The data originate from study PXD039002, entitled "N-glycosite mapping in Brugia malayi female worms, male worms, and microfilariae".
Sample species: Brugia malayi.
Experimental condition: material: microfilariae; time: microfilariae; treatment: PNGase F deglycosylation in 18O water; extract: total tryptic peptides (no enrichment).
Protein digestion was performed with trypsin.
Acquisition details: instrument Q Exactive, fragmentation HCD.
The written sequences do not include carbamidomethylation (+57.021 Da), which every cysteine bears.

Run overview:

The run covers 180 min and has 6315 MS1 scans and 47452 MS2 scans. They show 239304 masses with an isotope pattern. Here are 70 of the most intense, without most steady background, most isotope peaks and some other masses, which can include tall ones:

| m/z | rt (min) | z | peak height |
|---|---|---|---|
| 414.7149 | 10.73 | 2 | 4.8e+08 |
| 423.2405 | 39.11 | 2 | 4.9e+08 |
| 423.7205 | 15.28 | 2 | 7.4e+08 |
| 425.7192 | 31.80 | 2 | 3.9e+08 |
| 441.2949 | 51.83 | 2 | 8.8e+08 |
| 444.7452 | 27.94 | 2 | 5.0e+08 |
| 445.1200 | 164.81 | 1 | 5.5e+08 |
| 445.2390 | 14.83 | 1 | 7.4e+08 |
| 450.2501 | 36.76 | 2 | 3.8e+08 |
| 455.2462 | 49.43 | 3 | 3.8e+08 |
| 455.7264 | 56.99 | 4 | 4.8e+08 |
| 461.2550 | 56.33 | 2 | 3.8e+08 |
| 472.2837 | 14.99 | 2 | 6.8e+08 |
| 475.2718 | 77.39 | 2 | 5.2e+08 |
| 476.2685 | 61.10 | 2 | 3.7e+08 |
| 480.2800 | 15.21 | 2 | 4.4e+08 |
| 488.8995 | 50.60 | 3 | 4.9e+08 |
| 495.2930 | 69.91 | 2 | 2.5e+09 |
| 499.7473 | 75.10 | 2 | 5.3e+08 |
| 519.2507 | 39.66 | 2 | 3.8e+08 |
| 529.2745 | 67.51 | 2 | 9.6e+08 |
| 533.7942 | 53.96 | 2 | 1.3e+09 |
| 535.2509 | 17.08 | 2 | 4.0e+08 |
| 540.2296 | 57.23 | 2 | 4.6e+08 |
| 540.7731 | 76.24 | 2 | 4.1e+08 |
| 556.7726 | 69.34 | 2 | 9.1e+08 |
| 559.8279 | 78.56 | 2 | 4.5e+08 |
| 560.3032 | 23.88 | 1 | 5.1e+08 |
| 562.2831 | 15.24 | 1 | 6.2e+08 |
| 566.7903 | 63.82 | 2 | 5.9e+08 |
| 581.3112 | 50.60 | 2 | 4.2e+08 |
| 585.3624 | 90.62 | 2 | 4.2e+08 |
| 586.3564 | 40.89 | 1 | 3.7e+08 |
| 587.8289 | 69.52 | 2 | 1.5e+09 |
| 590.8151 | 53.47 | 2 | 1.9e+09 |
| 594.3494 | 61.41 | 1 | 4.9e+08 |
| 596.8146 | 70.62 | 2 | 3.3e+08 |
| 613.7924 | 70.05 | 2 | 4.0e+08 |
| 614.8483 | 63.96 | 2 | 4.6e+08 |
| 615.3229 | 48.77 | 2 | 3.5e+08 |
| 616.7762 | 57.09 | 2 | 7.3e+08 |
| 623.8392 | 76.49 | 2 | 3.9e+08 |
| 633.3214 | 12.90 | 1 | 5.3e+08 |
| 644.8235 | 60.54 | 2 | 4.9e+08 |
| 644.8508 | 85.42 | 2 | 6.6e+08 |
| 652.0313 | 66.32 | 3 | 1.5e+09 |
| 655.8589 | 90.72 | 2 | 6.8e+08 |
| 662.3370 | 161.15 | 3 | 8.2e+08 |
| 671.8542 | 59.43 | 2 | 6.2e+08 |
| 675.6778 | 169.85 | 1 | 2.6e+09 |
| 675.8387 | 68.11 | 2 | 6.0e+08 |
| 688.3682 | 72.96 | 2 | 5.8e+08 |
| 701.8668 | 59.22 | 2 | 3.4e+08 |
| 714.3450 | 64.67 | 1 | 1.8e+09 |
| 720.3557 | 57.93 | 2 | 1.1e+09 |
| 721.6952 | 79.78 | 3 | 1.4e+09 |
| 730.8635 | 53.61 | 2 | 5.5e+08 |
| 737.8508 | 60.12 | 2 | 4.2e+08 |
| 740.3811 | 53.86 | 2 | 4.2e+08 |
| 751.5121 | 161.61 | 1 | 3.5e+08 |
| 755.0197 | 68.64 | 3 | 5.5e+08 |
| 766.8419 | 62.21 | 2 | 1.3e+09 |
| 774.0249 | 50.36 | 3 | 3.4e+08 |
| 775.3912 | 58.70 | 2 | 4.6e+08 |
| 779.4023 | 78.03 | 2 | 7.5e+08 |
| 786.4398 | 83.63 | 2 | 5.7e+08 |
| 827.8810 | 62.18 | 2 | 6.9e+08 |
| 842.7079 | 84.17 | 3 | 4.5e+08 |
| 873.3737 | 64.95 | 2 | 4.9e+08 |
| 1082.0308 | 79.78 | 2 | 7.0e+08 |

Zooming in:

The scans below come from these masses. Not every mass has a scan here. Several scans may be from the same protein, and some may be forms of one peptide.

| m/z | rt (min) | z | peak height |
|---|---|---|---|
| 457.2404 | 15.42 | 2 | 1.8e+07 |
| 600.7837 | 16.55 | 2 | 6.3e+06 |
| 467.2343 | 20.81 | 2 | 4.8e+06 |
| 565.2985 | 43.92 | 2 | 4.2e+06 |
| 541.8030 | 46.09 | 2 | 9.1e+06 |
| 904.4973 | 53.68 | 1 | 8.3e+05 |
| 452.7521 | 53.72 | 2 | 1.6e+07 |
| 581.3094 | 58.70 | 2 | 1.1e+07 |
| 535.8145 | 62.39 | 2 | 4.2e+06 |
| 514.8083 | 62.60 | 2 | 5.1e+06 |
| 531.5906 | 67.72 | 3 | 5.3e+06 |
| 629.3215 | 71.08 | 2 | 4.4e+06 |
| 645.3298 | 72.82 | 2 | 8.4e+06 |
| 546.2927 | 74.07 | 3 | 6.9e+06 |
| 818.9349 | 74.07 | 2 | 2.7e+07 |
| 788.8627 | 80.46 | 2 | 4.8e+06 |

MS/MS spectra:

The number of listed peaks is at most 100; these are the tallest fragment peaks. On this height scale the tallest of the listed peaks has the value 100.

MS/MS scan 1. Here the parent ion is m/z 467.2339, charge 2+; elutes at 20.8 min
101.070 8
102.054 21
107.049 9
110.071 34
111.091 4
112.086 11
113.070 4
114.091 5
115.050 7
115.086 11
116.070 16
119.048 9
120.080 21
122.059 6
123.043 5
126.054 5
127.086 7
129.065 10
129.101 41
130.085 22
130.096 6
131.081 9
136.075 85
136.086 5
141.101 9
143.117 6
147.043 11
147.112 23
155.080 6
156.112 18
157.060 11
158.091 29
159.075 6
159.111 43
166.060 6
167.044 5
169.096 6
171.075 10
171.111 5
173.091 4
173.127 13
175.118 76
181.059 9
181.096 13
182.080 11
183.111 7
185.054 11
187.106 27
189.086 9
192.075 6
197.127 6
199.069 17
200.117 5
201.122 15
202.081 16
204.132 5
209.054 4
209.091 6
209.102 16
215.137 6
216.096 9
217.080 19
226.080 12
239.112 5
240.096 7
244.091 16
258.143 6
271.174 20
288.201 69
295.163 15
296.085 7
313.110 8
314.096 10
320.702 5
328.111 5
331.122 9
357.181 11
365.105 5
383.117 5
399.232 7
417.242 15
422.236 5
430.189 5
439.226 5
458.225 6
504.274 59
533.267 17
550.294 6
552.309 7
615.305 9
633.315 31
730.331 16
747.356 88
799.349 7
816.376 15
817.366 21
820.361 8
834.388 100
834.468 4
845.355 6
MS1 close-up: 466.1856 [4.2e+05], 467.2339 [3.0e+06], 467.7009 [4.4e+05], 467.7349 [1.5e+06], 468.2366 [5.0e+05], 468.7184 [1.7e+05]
Putative peptide: VSNESELR
ID confidence: near certain
Protein: peptidyl-tRNA hydrolase (Bm7201, A0A0J9XT66)
Identified fragments:
- 175.118: y1+
- 288.201: y2+
- 417.242: y3+
- 504.274: y4+
- 633.315: y5+
- 747.356: y6+
- 834.388: y7+
- 187.106: b2+
- 430.189: b4+
- 158.091: y1-NH3+
- 271.174: y2-NH3+
- 399.232: y3-H2O+
- 615.305: y5-H2O+
- 730.331: y6-NH3+
- 816.376: y7-H2O+
- 817.366: y7-NH3+
- 169.096: b2-H2O+
- 159.111: a2+
- 458.225: precursor-H2O++
- 189.086: int ES-CO
- 199.069: int ES-H2O
- 202.081: int SN
- 216.096: int NE-CO
- 217.080: int ES
- 226.080: int NE-H2O
- 244.091: int NE
- 313.110: int SNE-H2O
- 331.122: int SNE
- 102.054: Imm-E
- 112.086: Imm-R-NH3

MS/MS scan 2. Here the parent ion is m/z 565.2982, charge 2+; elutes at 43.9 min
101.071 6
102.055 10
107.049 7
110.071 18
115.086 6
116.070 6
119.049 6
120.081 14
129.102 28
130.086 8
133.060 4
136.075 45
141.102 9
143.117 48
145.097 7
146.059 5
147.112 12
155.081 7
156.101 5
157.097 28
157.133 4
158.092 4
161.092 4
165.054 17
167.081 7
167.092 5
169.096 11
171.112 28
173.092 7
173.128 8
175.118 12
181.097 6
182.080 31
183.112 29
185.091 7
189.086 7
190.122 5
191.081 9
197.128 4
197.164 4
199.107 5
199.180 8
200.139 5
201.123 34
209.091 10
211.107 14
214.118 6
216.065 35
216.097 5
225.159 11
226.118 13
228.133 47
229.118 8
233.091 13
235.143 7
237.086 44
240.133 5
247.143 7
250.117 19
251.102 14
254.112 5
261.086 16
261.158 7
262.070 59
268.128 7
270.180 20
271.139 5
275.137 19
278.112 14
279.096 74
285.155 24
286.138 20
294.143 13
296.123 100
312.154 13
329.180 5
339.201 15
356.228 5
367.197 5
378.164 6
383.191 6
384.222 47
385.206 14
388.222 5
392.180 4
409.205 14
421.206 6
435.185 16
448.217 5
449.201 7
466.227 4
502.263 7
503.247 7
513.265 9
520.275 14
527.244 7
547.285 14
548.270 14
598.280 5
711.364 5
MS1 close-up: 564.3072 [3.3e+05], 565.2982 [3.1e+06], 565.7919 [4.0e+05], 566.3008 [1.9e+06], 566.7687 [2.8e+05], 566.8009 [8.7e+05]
Putative peptide: unassigned

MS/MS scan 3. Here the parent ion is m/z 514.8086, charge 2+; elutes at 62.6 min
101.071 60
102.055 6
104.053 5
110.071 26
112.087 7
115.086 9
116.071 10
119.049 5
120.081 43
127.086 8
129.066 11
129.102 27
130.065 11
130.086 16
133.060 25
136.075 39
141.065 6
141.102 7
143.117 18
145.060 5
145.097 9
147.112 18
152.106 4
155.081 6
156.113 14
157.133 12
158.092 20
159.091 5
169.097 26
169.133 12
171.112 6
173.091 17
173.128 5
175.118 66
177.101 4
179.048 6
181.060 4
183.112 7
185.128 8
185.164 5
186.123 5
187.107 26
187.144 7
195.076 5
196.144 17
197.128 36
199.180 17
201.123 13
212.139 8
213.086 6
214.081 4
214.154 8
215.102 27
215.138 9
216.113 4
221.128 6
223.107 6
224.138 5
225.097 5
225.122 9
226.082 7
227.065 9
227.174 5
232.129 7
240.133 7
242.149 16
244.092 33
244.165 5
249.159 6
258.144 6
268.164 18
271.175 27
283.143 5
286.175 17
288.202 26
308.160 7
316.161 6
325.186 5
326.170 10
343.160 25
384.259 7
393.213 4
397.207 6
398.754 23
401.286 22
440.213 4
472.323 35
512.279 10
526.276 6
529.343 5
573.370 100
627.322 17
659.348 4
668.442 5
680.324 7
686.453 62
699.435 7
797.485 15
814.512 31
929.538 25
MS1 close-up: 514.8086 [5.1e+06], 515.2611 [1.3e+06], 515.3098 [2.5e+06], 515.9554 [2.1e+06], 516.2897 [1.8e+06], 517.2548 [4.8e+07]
Putative peptide: VDQLTAIIR
ID confidence: near certain
Protein: BMA-PHO-14 (bma-pho-14, A0A0H5RZI7)
Identified fragments:
- 175.118: y1+
- 288.202: y2+
- 401.286: y3+
- 472.323: y4+
- 573.370: y5+
- 686.453: y6+
- 814.512: y7+
- 929.538: y8+
- 215.102: b2+
- 343.160: b3+
- 158.092: y1-NH3+
- 271.175: y2-NH3+
- 384.259: y3-NH3+
- 668.442: y6-H2O+
- 797.485: y7-NH3+
- 398.754: y7-H2O++
- 187.107: a2+
- 268.164: int LTA-H2O
- 286.175: int LTA
- 101.071: Imm-Q
- 112.087: Imm-R-NH3

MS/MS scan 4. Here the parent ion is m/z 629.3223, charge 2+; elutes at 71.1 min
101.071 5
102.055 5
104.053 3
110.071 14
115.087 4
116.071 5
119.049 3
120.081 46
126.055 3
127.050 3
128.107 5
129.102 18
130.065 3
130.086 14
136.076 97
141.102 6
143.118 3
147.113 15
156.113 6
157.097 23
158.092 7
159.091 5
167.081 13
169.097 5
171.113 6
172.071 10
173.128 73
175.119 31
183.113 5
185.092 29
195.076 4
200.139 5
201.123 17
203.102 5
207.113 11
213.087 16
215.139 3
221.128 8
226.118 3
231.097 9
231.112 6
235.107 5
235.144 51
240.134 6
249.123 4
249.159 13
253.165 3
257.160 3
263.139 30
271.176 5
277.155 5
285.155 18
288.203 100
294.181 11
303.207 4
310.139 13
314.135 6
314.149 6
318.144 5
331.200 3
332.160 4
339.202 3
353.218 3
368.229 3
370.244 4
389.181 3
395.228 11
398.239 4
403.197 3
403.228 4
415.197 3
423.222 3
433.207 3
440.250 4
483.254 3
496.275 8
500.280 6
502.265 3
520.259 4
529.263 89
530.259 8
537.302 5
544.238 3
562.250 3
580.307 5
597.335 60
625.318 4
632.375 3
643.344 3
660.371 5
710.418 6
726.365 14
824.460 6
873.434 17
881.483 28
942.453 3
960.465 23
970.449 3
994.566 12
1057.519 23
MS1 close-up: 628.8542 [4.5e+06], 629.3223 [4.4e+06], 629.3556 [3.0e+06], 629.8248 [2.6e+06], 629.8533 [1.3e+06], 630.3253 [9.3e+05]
Putative peptide: SLPSFTETTFK
ID confidence: near certain
Protein: Bm5831, isoform c (Bm5831, A0A1P6C6V7)
Identified fragments:
- 147.113: y1+
- 294.181: y2+
- 395.228: y3+
- 496.275: y4+
- 625.318: y5+
- 726.365: y6+
- 873.434: y7+
- 960.465: y8+
- 1057.519: y9+
- 529.263: y9++
- 201.123: b2+
- 129.102: y1-H2O+
- 130.086: y1-NH3+
- 277.155: y2-NH3+
- 942.453: y8-H2O+
- 520.259: y9-H2O++
- 183.113: b2-H2O+
- 173.128: a2+
- 314.149: int PSF-H2O
- 332.160: int PSF
- 433.207: int PSFT
- 562.250: int PSFTE
- 102.055: Imm-E
- 120.081: Imm-F

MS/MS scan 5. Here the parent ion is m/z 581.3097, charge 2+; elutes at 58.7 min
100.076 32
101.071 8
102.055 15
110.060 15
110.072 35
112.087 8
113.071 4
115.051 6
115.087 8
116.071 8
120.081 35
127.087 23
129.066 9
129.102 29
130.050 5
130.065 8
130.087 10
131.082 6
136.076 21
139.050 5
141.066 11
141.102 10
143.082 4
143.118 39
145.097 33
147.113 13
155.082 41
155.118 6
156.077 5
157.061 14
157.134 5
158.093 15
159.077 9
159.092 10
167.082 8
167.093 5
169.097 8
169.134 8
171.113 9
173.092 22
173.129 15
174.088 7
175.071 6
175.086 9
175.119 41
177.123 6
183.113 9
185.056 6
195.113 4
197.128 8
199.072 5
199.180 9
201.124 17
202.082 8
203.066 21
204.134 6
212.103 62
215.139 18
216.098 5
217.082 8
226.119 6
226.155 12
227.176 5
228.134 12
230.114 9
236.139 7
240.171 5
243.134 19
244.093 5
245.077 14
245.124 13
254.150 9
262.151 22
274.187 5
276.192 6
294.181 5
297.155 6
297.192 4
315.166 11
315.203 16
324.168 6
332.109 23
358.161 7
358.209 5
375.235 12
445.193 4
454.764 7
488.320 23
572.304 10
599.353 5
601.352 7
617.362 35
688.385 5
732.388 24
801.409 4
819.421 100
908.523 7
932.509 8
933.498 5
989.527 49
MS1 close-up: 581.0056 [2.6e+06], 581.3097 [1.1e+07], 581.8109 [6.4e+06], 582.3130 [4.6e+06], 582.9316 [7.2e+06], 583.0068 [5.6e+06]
Putative peptide: ATGLSDELLSR
ID confidence: near certain
Protein: Cullin-2 (bma-cul-2, A0A0K0IPN6)
Identified fragments:
- 175.119: y1+
- 262.151: y2+
- 375.235: y3+
- 488.320: y4+
- 617.362: y5+
- 732.388: y6+
- 819.421: y7+
- 932.509: y8+
- 989.527: y9+
- 173.092: b2+
- 230.114: b3+
- 158.093: y1-NH3+
- 245.124: y2-NH3+
- 358.209: y3-NH3+
- 599.353: y5-H2O+
- 801.409: y7-H2O+
- 155.082: b2-H2O+
- 212.103: b3-H2O+
- 145.097: a2+
- 572.304: precursor-H2O++
- 332.109: int SDE
- 358.161: int DEL
- 445.193: int LSDE
- 102.055: Imm-E
- 112.087: Imm-R-NH3

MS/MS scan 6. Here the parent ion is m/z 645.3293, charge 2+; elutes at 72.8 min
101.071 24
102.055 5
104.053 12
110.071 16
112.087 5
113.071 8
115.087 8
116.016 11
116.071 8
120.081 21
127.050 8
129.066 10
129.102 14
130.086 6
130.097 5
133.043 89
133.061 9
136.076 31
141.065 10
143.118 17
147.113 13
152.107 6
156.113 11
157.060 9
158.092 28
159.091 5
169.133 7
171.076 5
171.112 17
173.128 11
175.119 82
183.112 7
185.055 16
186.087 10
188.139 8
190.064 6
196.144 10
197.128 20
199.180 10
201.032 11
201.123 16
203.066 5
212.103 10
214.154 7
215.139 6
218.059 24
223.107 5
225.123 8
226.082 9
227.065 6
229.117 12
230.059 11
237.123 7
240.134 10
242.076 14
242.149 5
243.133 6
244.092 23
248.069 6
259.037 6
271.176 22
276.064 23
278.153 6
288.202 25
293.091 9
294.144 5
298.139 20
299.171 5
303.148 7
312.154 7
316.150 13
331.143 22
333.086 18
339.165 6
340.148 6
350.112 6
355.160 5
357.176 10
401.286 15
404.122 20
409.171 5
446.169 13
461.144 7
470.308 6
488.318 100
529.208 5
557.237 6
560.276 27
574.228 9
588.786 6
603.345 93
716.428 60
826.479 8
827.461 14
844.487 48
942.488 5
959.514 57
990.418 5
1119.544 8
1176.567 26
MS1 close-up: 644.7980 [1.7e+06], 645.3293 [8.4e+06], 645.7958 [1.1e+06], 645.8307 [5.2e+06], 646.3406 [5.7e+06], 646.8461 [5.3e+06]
Putative peptide: LGCDQIDSLIR
ID confidence: near certain
Protein: Uncharacterized protein (Bm7893, A0A4E9FF39)
Identified fragments:
- 175.119: y1+
- 288.202: y2+
- 401.286: y3+
- 488.318: y4+
- 603.345: y5+
- 716.428: y6+
- 844.487: y7+
- 959.514: y8+
- 1119.544: y9+
- 560.276: y9++
- 1176.567: y10+
- 588.786: y10++
- 171.112: b2+
- 331.143: b3+
- 446.169: b4+
- 574.228: b5+
- 158.092: y1-NH3+
- 271.176: y2-NH3+
- 470.308: y4-H2O+
- 826.479: y7-H2O+
- 827.461: y7-NH3+
- 942.488: y8-NH3+
- 143.118: a2+
- 303.148: a3+
- 173.128: int SL-CO
- 183.112: int SL-H2O
- 185.055: int DS-H2O
- 190.064: int GC-CO
- 201.123: int SL
- 203.066: int DS
- 214.154: int QI-CO
- 218.059: int GC
- 229.117: int ID
- 242.149: int QI
- 244.092: int DQ
- 248.069: int CD-CO
- 276.064: int CD
- 298.139: int IDS-H2O
- 316.150: int IDS
- 333.086: int GCD
- 357.176: int DQI
- 404.122: int CDQ
- 461.144: int GCDQ
- 101.071: Imm-Q
- 112.087: Imm-R-NH3
- 133.043: Imm-C(cam)

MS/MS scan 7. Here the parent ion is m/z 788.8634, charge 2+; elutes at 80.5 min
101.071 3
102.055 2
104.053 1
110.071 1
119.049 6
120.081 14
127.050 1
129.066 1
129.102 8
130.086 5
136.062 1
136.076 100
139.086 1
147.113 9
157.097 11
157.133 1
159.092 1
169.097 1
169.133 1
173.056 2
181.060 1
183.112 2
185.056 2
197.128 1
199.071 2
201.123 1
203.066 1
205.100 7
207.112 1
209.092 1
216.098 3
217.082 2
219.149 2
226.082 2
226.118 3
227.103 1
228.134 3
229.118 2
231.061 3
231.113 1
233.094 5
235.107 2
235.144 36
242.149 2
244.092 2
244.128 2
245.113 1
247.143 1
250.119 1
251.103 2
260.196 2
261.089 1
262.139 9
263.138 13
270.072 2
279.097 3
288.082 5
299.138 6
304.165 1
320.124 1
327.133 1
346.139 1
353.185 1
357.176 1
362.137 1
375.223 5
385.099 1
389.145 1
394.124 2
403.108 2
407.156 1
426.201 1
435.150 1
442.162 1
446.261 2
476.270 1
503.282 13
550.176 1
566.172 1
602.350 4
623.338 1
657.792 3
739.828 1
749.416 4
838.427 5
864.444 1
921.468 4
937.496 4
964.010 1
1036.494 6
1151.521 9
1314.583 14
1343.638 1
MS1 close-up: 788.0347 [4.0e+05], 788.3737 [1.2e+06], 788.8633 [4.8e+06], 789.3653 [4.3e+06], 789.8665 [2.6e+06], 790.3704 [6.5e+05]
Putative peptide: VYYDDGDFVGALDK
ID confidence: near certain
Protein: Cullin-2 (bma-cul-2, A0A0K0IPN6)
Identified fragments:
- 147.113: y1+
- 262.139: y2+
- 375.223: y3+
- 446.261: y4+
- 503.282: y5+
- 602.350: y6+
- 749.416: y7+
- 864.444: y8+
- 921.468: y9+
- 1036.494: y10+
- 1151.521: y11+
- 1314.583: y12+
- 657.792: y12++
- 263.138: b2+
- 426.201: b3+
- 129.102: y1-H2O+
- 130.086: y1-NH3+
- 244.128: y2-H2O+
- 245.113: y2-NH3+
- 235.144: a2+
- 101.071: int GA-CO
- 129.066: int GA
- 157.097: int VG
- 173.056: int DG
- 201.123: int LD-CO
- 203.066: int DD-CO
- 219.149: int FV-CO
- 228.134: int VGA
- 229.118: int LD
- 231.061: int DD
- 242.149: int GAL
- 247.143: int FV
- 251.103: int YD-CO
- 279.097: int YD
- 288.082: int DDG
- 299.138: int YY-CO
- 304.165: int FVG
- 320.124: int GDF
- 327.133: int YY
- 357.176: int GALD
- 394.124: int YDD
- 403.108: int DDGD
- 435.150: int DGDF
- 442.162: int YYD
- 120.081: Imm-F
- 136.076: Imm-Y

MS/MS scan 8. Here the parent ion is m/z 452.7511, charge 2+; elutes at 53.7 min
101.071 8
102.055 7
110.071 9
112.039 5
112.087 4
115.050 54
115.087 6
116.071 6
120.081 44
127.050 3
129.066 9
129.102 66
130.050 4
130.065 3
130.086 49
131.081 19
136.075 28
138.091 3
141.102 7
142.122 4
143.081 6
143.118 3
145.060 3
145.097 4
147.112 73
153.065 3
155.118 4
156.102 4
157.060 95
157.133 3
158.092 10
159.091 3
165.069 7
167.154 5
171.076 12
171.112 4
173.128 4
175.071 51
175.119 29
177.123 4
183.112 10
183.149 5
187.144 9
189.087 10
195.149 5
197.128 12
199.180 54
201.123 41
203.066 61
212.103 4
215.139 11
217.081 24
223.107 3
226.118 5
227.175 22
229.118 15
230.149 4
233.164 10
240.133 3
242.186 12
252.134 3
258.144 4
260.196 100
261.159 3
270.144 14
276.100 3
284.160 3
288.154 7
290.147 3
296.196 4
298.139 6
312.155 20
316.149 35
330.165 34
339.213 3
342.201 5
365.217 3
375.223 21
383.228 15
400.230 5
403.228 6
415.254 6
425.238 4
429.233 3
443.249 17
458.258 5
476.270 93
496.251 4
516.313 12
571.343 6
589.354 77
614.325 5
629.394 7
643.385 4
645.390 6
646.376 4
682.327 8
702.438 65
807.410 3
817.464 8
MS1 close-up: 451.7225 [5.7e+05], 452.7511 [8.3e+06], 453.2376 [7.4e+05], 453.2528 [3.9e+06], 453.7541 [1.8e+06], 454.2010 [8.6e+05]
Putative peptide: SDLITDLK
ID confidence: near certain
Protein: peptidyl-tRNA hydrolase (Bm7201, A0A0J9XT66)
Identified fragments:
- 147.112: y1+
- 260.196: y2+
- 375.223: y3+
- 476.270: y4+
- 589.354: y5+
- 702.438: y6+
- 817.464: y7+
- 203.066: b2+
- 316.149: b3+
- 429.233: b4+
- 129.102: y1-H2O+
- 130.086: y1-NH3+
- 242.186: y2-H2O+
- 458.258: y4-H2O+
- 571.343: y5-H2O+
- 400.230: y7-H2O++
- 298.139: b3-H2O+
- 175.071: a2+
- 288.154: a3+
- 187.144: int IT-CO
- 189.087: int TD-CO
- 197.128: int IT-H2O
- 199.180: int LI-CO
- 201.123: int DL-CO
- 215.139: int IT
- 217.081: int TD
- 227.175: int LI
- 229.118: int DL
- 312.155: int ITD-H2O
- 330.165: int ITD
- 342.201: int DLI
- 443.249: int DLIT

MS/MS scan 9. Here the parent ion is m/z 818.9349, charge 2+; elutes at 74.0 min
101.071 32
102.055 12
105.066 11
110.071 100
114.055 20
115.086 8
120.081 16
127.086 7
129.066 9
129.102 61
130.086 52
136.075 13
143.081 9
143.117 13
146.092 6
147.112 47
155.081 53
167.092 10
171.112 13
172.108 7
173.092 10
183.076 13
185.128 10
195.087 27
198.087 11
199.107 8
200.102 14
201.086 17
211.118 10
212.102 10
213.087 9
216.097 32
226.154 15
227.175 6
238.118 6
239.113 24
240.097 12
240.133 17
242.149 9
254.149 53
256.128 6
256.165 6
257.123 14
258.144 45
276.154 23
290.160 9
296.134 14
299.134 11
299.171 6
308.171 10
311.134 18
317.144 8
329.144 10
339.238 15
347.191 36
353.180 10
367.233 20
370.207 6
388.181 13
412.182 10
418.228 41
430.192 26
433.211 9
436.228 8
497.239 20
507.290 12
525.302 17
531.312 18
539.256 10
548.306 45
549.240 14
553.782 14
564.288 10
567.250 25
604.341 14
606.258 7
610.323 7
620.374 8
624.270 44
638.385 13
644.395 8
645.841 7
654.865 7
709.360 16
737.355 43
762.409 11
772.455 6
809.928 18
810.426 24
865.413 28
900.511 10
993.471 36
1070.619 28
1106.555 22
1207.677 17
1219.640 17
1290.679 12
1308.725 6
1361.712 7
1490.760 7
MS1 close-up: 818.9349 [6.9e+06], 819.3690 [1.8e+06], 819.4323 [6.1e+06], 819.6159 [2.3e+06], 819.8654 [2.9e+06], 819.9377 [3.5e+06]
Putative peptide: (ac)-ASQTHGIQQLLAAEK
ID confidence: near certain
Protein: V-type proton ATPase subunit G (A0A5S6PAW7)
Identified fragments:
- 147.112: y1+
- 276.154: y2+
- 347.191: y3+
- 418.228: y4+
- 531.312: y5+
- 644.395: y6+
- 772.455: y7+
- 900.511: y8+
- 1070.619: y10+
- 1207.677: y11+
- 604.341: y11++
- 1308.725: y12+
- 654.865: y12++
- 762.409: y14++
- 114.055: b1+
- 201.086: b2+
- 329.144: b3+
- 430.192: b4+
- 567.250: b5+
- 624.270: b6+
- 737.355: b7+
- 865.413: b8+
- 433.211: b8++
- 993.471: b9+
- 497.239: b9++
- 1106.555: b10+
- 553.782: b10++
- 1219.640: b11+
- 610.323: b11++
- 1290.679: b12+
- 645.841: b12++
- 1361.712: b13+
- 1490.760: b14+
- 129.102: y1-H2O+
- 130.086: y1-NH3+
- 258.144: y2-H2O+
- 183.076: b2-H2O+
- 311.134: b3-H2O+
- 412.182: b4-H2O+
- 549.240: b5-H2O+
- 606.258: b6-H2O+
- 173.092: a2+
- 539.256: a5+
- 709.360: a7+
- 809.928: precursor-H2O++
- 810.426: precursor-NH3++
- 115.086: int AA-CO
- 143.081: int AA
- 143.117: int GI-CO
- 167.092: int HG-CO
- 171.112: int GI
- 185.128: int LA
- 195.087: int HG
- 198.087: int SQ-H2O
- 211.118: int TH-CO
- 216.097: int SQ
- 227.175: int LL
- 239.113: int TH
- 242.149: int IQ
- 256.165: int LAA
- 257.123: int QQ
- 296.134: int THG
- 299.134: int SQT-H2O
- 299.171: int GIQ
- 308.171: int HGI
- 317.144: int SQT
- 370.207: int IQQ
- 436.228: int HGIQ
- 101.071: Imm-Q
- 102.055: Imm-E
- 110.071: Imm-H

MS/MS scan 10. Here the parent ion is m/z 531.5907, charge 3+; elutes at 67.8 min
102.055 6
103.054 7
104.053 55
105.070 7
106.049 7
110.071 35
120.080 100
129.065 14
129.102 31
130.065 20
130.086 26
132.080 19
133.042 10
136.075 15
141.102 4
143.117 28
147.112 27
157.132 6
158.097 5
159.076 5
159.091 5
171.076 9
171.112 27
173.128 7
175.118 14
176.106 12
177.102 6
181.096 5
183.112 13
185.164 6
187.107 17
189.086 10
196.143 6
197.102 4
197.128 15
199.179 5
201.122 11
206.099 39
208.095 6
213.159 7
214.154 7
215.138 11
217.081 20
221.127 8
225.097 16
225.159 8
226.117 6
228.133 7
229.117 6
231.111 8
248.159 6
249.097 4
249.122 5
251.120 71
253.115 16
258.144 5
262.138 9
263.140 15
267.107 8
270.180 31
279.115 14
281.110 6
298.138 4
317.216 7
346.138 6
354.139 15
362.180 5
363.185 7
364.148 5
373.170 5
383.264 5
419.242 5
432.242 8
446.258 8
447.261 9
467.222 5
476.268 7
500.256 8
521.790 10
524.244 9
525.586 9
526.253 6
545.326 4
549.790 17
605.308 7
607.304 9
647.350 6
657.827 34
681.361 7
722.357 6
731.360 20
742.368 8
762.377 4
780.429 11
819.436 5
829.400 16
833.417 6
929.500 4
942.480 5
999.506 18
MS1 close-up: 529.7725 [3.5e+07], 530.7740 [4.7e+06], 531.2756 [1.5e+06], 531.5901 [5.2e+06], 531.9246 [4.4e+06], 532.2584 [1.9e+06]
Putative peptide: MFTDVGLSHELTDK
ID confidence: near certain
Protein: Cullin-2 (bma-cul-2, A0A0K0IPN6)
Identified fragments:
- 147.112: y1+
- 262.138: y2+
- 363.185: y3+
- 476.268: y4+
- 605.308: y5+
- 742.368: y6+
- 829.400: y7+
- 942.480: y8+
- 999.506: y9+
- 500.256: y9++
- 549.790: y10++
- 607.304: y11++
- 657.827: y12++
- 731.360: y13++
- 279.115: b2+
- 129.102: y1-H2O+
- 130.086: y1-NH3+
- 722.357: y13-H2O++
- 251.120: a2+
- 525.586: precursor-H2O+++
- 258.144: int GLS
- 270.180: int VGL
- 346.138: int FTD-H2O
- 354.139: int SHE
- 364.148: int FTD
- 373.170: int TDVG
- 467.222: int LSHE
- 102.055: Imm-E
- 104.053: Imm-M
- 110.071: Imm-H
- 120.080: Imm-F

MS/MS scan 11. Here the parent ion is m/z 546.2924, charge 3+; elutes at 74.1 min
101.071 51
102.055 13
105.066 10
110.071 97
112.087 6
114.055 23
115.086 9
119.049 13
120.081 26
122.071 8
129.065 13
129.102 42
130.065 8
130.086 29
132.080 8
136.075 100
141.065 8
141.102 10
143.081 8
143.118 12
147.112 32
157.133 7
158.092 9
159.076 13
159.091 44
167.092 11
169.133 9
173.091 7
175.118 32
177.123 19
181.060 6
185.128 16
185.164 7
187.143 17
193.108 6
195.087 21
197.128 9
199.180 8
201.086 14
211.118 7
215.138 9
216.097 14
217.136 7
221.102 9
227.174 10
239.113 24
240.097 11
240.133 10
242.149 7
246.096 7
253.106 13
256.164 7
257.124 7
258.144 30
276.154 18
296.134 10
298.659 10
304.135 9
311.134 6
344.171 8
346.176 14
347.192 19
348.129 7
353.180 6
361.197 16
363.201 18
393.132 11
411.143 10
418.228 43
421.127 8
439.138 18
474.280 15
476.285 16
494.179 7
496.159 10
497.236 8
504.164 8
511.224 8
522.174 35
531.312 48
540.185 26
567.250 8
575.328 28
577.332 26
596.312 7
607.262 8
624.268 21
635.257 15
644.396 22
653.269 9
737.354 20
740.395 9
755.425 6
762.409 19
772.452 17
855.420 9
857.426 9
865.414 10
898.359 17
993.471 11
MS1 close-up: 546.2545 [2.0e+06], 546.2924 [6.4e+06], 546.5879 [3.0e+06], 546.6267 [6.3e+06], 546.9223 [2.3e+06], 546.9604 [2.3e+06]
Same neutral mass as scan 9, in a different charge state and at about the same time. The peaks in common include that scan's y1+, y2+, y3+, y4+, y5+, y6+, y7+ and y14++.
Putative peptide: (ac)-ASQTHGIQQLLAAEK
ID confidence: near certain
Protein: V-type proton ATPase subunit G (A0A5S6PAW7)
Identified fragments:
- 147.112: y1+
- 276.154: y2+
- 347.192: y3+
- 418.228: y4+
- 531.312: y5+
- 644.396: y6+
- 772.452: y7+
- 762.409: y14++
- 114.055: b1+
- 201.086: b2+
- 567.250: b5+
- 624.268: b6+
- 737.354: b7+
- 865.414: b8+
- 993.471: b9+
- 497.236: b9++
- 129.102: y1-H2O+
- 130.086: y1-NH3+
- 258.144: y2-H2O+
- 755.425: y7-NH3+
- 311.134: b3-H2O+
- 173.091: a2+
- 256.164: int LAA
- 296.134: int THG
- 101.071: Imm-Q
- 102.055: Imm-E
- 110.071: Imm-H

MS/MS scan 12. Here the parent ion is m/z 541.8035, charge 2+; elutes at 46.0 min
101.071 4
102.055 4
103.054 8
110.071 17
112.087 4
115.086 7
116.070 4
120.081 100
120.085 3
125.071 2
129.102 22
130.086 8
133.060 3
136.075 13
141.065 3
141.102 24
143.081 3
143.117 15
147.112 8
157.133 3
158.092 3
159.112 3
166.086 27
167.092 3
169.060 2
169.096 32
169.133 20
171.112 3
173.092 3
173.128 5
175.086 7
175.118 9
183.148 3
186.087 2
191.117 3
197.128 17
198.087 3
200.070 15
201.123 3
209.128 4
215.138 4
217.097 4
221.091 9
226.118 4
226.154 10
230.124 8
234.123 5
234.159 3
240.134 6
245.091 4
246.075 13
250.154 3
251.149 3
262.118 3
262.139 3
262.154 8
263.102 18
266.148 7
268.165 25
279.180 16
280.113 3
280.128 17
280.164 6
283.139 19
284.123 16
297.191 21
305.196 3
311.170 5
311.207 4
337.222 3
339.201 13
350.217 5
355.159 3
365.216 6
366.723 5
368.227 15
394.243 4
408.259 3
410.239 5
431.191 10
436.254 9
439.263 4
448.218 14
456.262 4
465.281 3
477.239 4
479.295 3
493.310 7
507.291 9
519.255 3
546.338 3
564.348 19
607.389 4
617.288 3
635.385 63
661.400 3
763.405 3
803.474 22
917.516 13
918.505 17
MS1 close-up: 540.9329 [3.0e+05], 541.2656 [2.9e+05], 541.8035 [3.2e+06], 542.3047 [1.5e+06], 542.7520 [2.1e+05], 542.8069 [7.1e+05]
Putative peptide: KPAPVAAPANF
ID confidence: near certain
Protein: Succinate dehydrogenase [ubiquinone] iron-sulfur subunit, mitochondrial (Bma-sdhb-1, A0A1P6BM73)
Identified fragments:
- 166.086: y1+
- 280.128: y2+
- 448.218: y4+
- 519.255: y5+
- 226.154: b2+
- 297.191: b3+
- 394.243: b4+
- 493.310: b5+
- 564.348: b6+
- 635.385: b7+
- 366.723: b8++
- 803.474: b9+
- 917.516: b10+
- 262.118: y2-H2O+
- 263.102: y2-NH3+
- 431.191: y4-NH3+
- 209.128: b2-NH3+
- 279.180: b3-H2O+
- 280.164: b3-NH3+
- 546.338: b6-H2O+
- 607.389: a7+
- 115.086: int AA-CO
- 141.102: int PA-CO
- 143.081: int AA
- 143.117: int VA-CO
- 158.092: int AN-CO
- 169.096: int PA
- 169.133: int PV-CO
- 171.112: int VA
- 186.087: int AN
- 197.128: int PV
- 240.134: int AAP
- 266.148: int PAP
- 268.165: int APV
- 283.139: int PAN
- 311.170: int AAPA
- 339.201: int APVA
- 365.216: int PAPV
- 436.254: int PAPVA
- 507.291: int PAPVAA
- 120.081: Imm-F

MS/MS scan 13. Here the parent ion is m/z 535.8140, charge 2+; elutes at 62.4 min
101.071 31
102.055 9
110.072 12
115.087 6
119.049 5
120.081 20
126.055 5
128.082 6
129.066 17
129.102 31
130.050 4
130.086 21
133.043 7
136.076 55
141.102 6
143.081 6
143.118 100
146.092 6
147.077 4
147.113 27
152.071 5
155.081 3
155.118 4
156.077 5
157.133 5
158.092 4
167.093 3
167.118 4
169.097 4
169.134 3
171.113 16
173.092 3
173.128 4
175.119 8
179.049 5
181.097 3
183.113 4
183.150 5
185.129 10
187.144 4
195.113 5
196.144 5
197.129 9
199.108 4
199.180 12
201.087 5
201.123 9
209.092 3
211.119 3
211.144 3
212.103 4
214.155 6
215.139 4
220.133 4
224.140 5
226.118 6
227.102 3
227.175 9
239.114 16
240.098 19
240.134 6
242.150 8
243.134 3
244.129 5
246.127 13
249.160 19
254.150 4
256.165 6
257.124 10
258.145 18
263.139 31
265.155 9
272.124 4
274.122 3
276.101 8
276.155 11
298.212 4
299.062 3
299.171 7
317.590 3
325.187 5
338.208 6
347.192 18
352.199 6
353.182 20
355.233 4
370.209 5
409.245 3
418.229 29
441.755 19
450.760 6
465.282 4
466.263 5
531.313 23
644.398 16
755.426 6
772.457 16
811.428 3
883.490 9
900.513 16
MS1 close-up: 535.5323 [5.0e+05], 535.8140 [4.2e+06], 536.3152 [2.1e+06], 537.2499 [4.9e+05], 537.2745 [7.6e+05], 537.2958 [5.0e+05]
Compared with scan 9, the neutral mass is about 566.24 Da lighter. Recurring here: scan 9's y1+, y2+, y3+, y4+, y5+, y6+, y7+ and y8+. Moved by the same mass: scan 9's b7+ to 171.113 (b2+ here), b8+ to 299.171 (b3+ here).
Putative peptide: GIQQLLAAEK
ID confidence: near certain
Protein: V-type proton ATPase subunit G (A0A5S6PAW7)
Identified fragments:
- 147.113: y1+
- 276.155: y2+
- 347.192: y3+
- 418.229: y4+
- 531.313: y5+
- 644.398: y6+
- 772.457: y7+
- 900.513: y8+
- 450.760: y8++
- 171.113: b2+
- 299.171: b3+
- 129.102: y1-H2O+
- 130.086: y1-NH3+
- 258.145: y2-H2O+
- 755.426: y7-NH3+
- 883.490: y8-NH3+
- 441.755: y8-H2O++
- 143.118: a2+
- 256.165: int LAA
- 272.124: int AAE
- 298.212: int LLA
- 355.233: int QLL
- 370.209: int IQQ
- 101.071: Imm-Q
- 102.055: Imm-E

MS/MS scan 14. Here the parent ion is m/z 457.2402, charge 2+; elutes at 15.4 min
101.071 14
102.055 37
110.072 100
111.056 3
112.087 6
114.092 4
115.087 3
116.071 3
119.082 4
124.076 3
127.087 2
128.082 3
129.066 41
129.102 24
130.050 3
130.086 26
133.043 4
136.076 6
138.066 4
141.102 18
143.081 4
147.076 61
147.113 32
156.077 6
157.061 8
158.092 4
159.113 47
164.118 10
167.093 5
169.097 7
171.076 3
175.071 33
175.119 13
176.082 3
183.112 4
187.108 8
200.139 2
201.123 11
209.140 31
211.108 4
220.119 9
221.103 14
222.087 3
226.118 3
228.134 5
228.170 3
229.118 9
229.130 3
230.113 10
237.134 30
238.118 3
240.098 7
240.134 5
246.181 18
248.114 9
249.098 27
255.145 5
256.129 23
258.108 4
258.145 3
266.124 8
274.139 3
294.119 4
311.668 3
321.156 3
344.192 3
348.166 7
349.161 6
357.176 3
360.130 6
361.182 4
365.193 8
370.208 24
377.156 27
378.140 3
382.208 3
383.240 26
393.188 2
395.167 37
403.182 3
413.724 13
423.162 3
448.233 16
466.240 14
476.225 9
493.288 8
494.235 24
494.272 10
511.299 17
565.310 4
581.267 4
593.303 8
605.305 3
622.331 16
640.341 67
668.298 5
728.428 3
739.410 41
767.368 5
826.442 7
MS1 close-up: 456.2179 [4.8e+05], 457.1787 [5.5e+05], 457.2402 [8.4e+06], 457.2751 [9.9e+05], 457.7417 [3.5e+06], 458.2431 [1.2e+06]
Putative peptide: SSVEQHVK
ID confidence: near certain
Protein: peptidyl-tRNA hydrolase (Bm7201, A0A0J9XT66)
Identified fragments:
- 147.113: y1+
- 246.181: y2+
- 383.240: y3+
- 511.299: y4+
- 640.341: y5+
- 739.410: y6+
- 370.208: y6++
- 826.442: y7+
- 413.724: y7++
- 175.071: b2+
- 274.139: b3+
- 403.182: b4+
- 668.298: b6+
- 767.368: b7+
- 129.102: y1-H2O+
- 130.086: y1-NH3+
- 228.170: y2-H2O+
- 493.288: y4-H2O+
- 494.272: y4-NH3+
- 622.331: y5-H2O+
- 311.668: y5-H2O++
- 157.061: b2-H2O+
- 256.129: b3-H2O+
- 147.076: a2+
- 448.233: precursor-H2O++
- 159.113: int SV-CO
- 169.097: int SV-H2O
- 187.108: int SV
- 201.123: int VE-CO
- 209.140: int HV-CO
- 211.108: int VE-H2O
- 229.118: int VE
- 230.113: int EQ-CO
- 237.134: int HV
- 240.098: int EQ-H2O
- 258.108: int EQ
- 266.124: int QH
- 357.176: int VEQ
- 365.193: int QHV
- 377.156: int EQH-H2O
- 395.167: int EQH
- 494.235: int VEQH
- 101.071: Imm-Q
- 102.055: Imm-E
- 110.072: Imm-H

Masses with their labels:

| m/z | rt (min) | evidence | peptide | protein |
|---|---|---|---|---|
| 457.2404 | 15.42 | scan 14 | SSVEQHVK | peptidyl-tRNA hydrolase (A0A0J9XT66) |
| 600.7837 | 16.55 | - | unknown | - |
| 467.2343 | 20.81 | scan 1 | VSNESELR | peptidyl-tRNA hydrolase (A0A0J9XT66) |
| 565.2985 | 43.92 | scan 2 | unknown | - |
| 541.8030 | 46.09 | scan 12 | KPAPVAAPANF | Bma-sdhb-1 |
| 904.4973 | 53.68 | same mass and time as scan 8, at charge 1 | SDLITDLK | peptidyl-tRNA hydrolase (A0A0J9XT66) |
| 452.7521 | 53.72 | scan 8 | SDLITDLK | peptidyl-tRNA hydrolase (A0A0J9XT66) |
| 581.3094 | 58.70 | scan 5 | ATGLSDELLSR | bma-cul-2 |
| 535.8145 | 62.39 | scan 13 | GIQQLLAAEK | V-type proton ATPase subunit G (A0A5S6PAW7) |
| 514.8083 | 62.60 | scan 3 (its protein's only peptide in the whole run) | VDQLTAIIR | bma-pho-14 (rests on one peptide) |
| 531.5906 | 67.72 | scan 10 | MFTDVGLSHELTDK | bma-cul-2 |
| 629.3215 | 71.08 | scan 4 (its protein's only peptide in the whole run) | SLPSFTETTFK | Bm5831, isoform c (A0A1P6C6V7) (rests on one peptide) |
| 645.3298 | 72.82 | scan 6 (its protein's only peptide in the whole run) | LGCDQIDSLIR | Uncharacterized protein (A0A4E9FF39) (rests on one peptide) |
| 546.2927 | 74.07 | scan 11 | (ac)-ASQTHGIQQLLAAEK | V-type proton ATPase subunit G (A0A5S6PAW7) |
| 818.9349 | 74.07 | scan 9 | (ac)-ASQTHGIQQLLAAEK | V-type proton ATPase subunit G (A0A5S6PAW7) |
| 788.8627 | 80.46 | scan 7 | VYYDDGDFVGALDK | bma-cul-2 |

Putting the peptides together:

- Scans 1, 8 and 14: 3 peptides of peptidyl-tRNA hydrolase (Bm7201, A0A0J9XT66). These scans cover residues 15-22, 66-73 and 106-113 of its 118 residues.
- Scans 5, 7 and 10: 3 peptides of Cullin-2 (bma-cul-2, A0A0K0IPN6). These scans cover residues 398-411, 518-531 and 659-669 of its 800 residues.
- Scans 9, 11 and 13: 2 peptides of V-type proton ATPase subunit G (A0A5S6PAW7). These scans cover residues 3-17 of its 126 residues.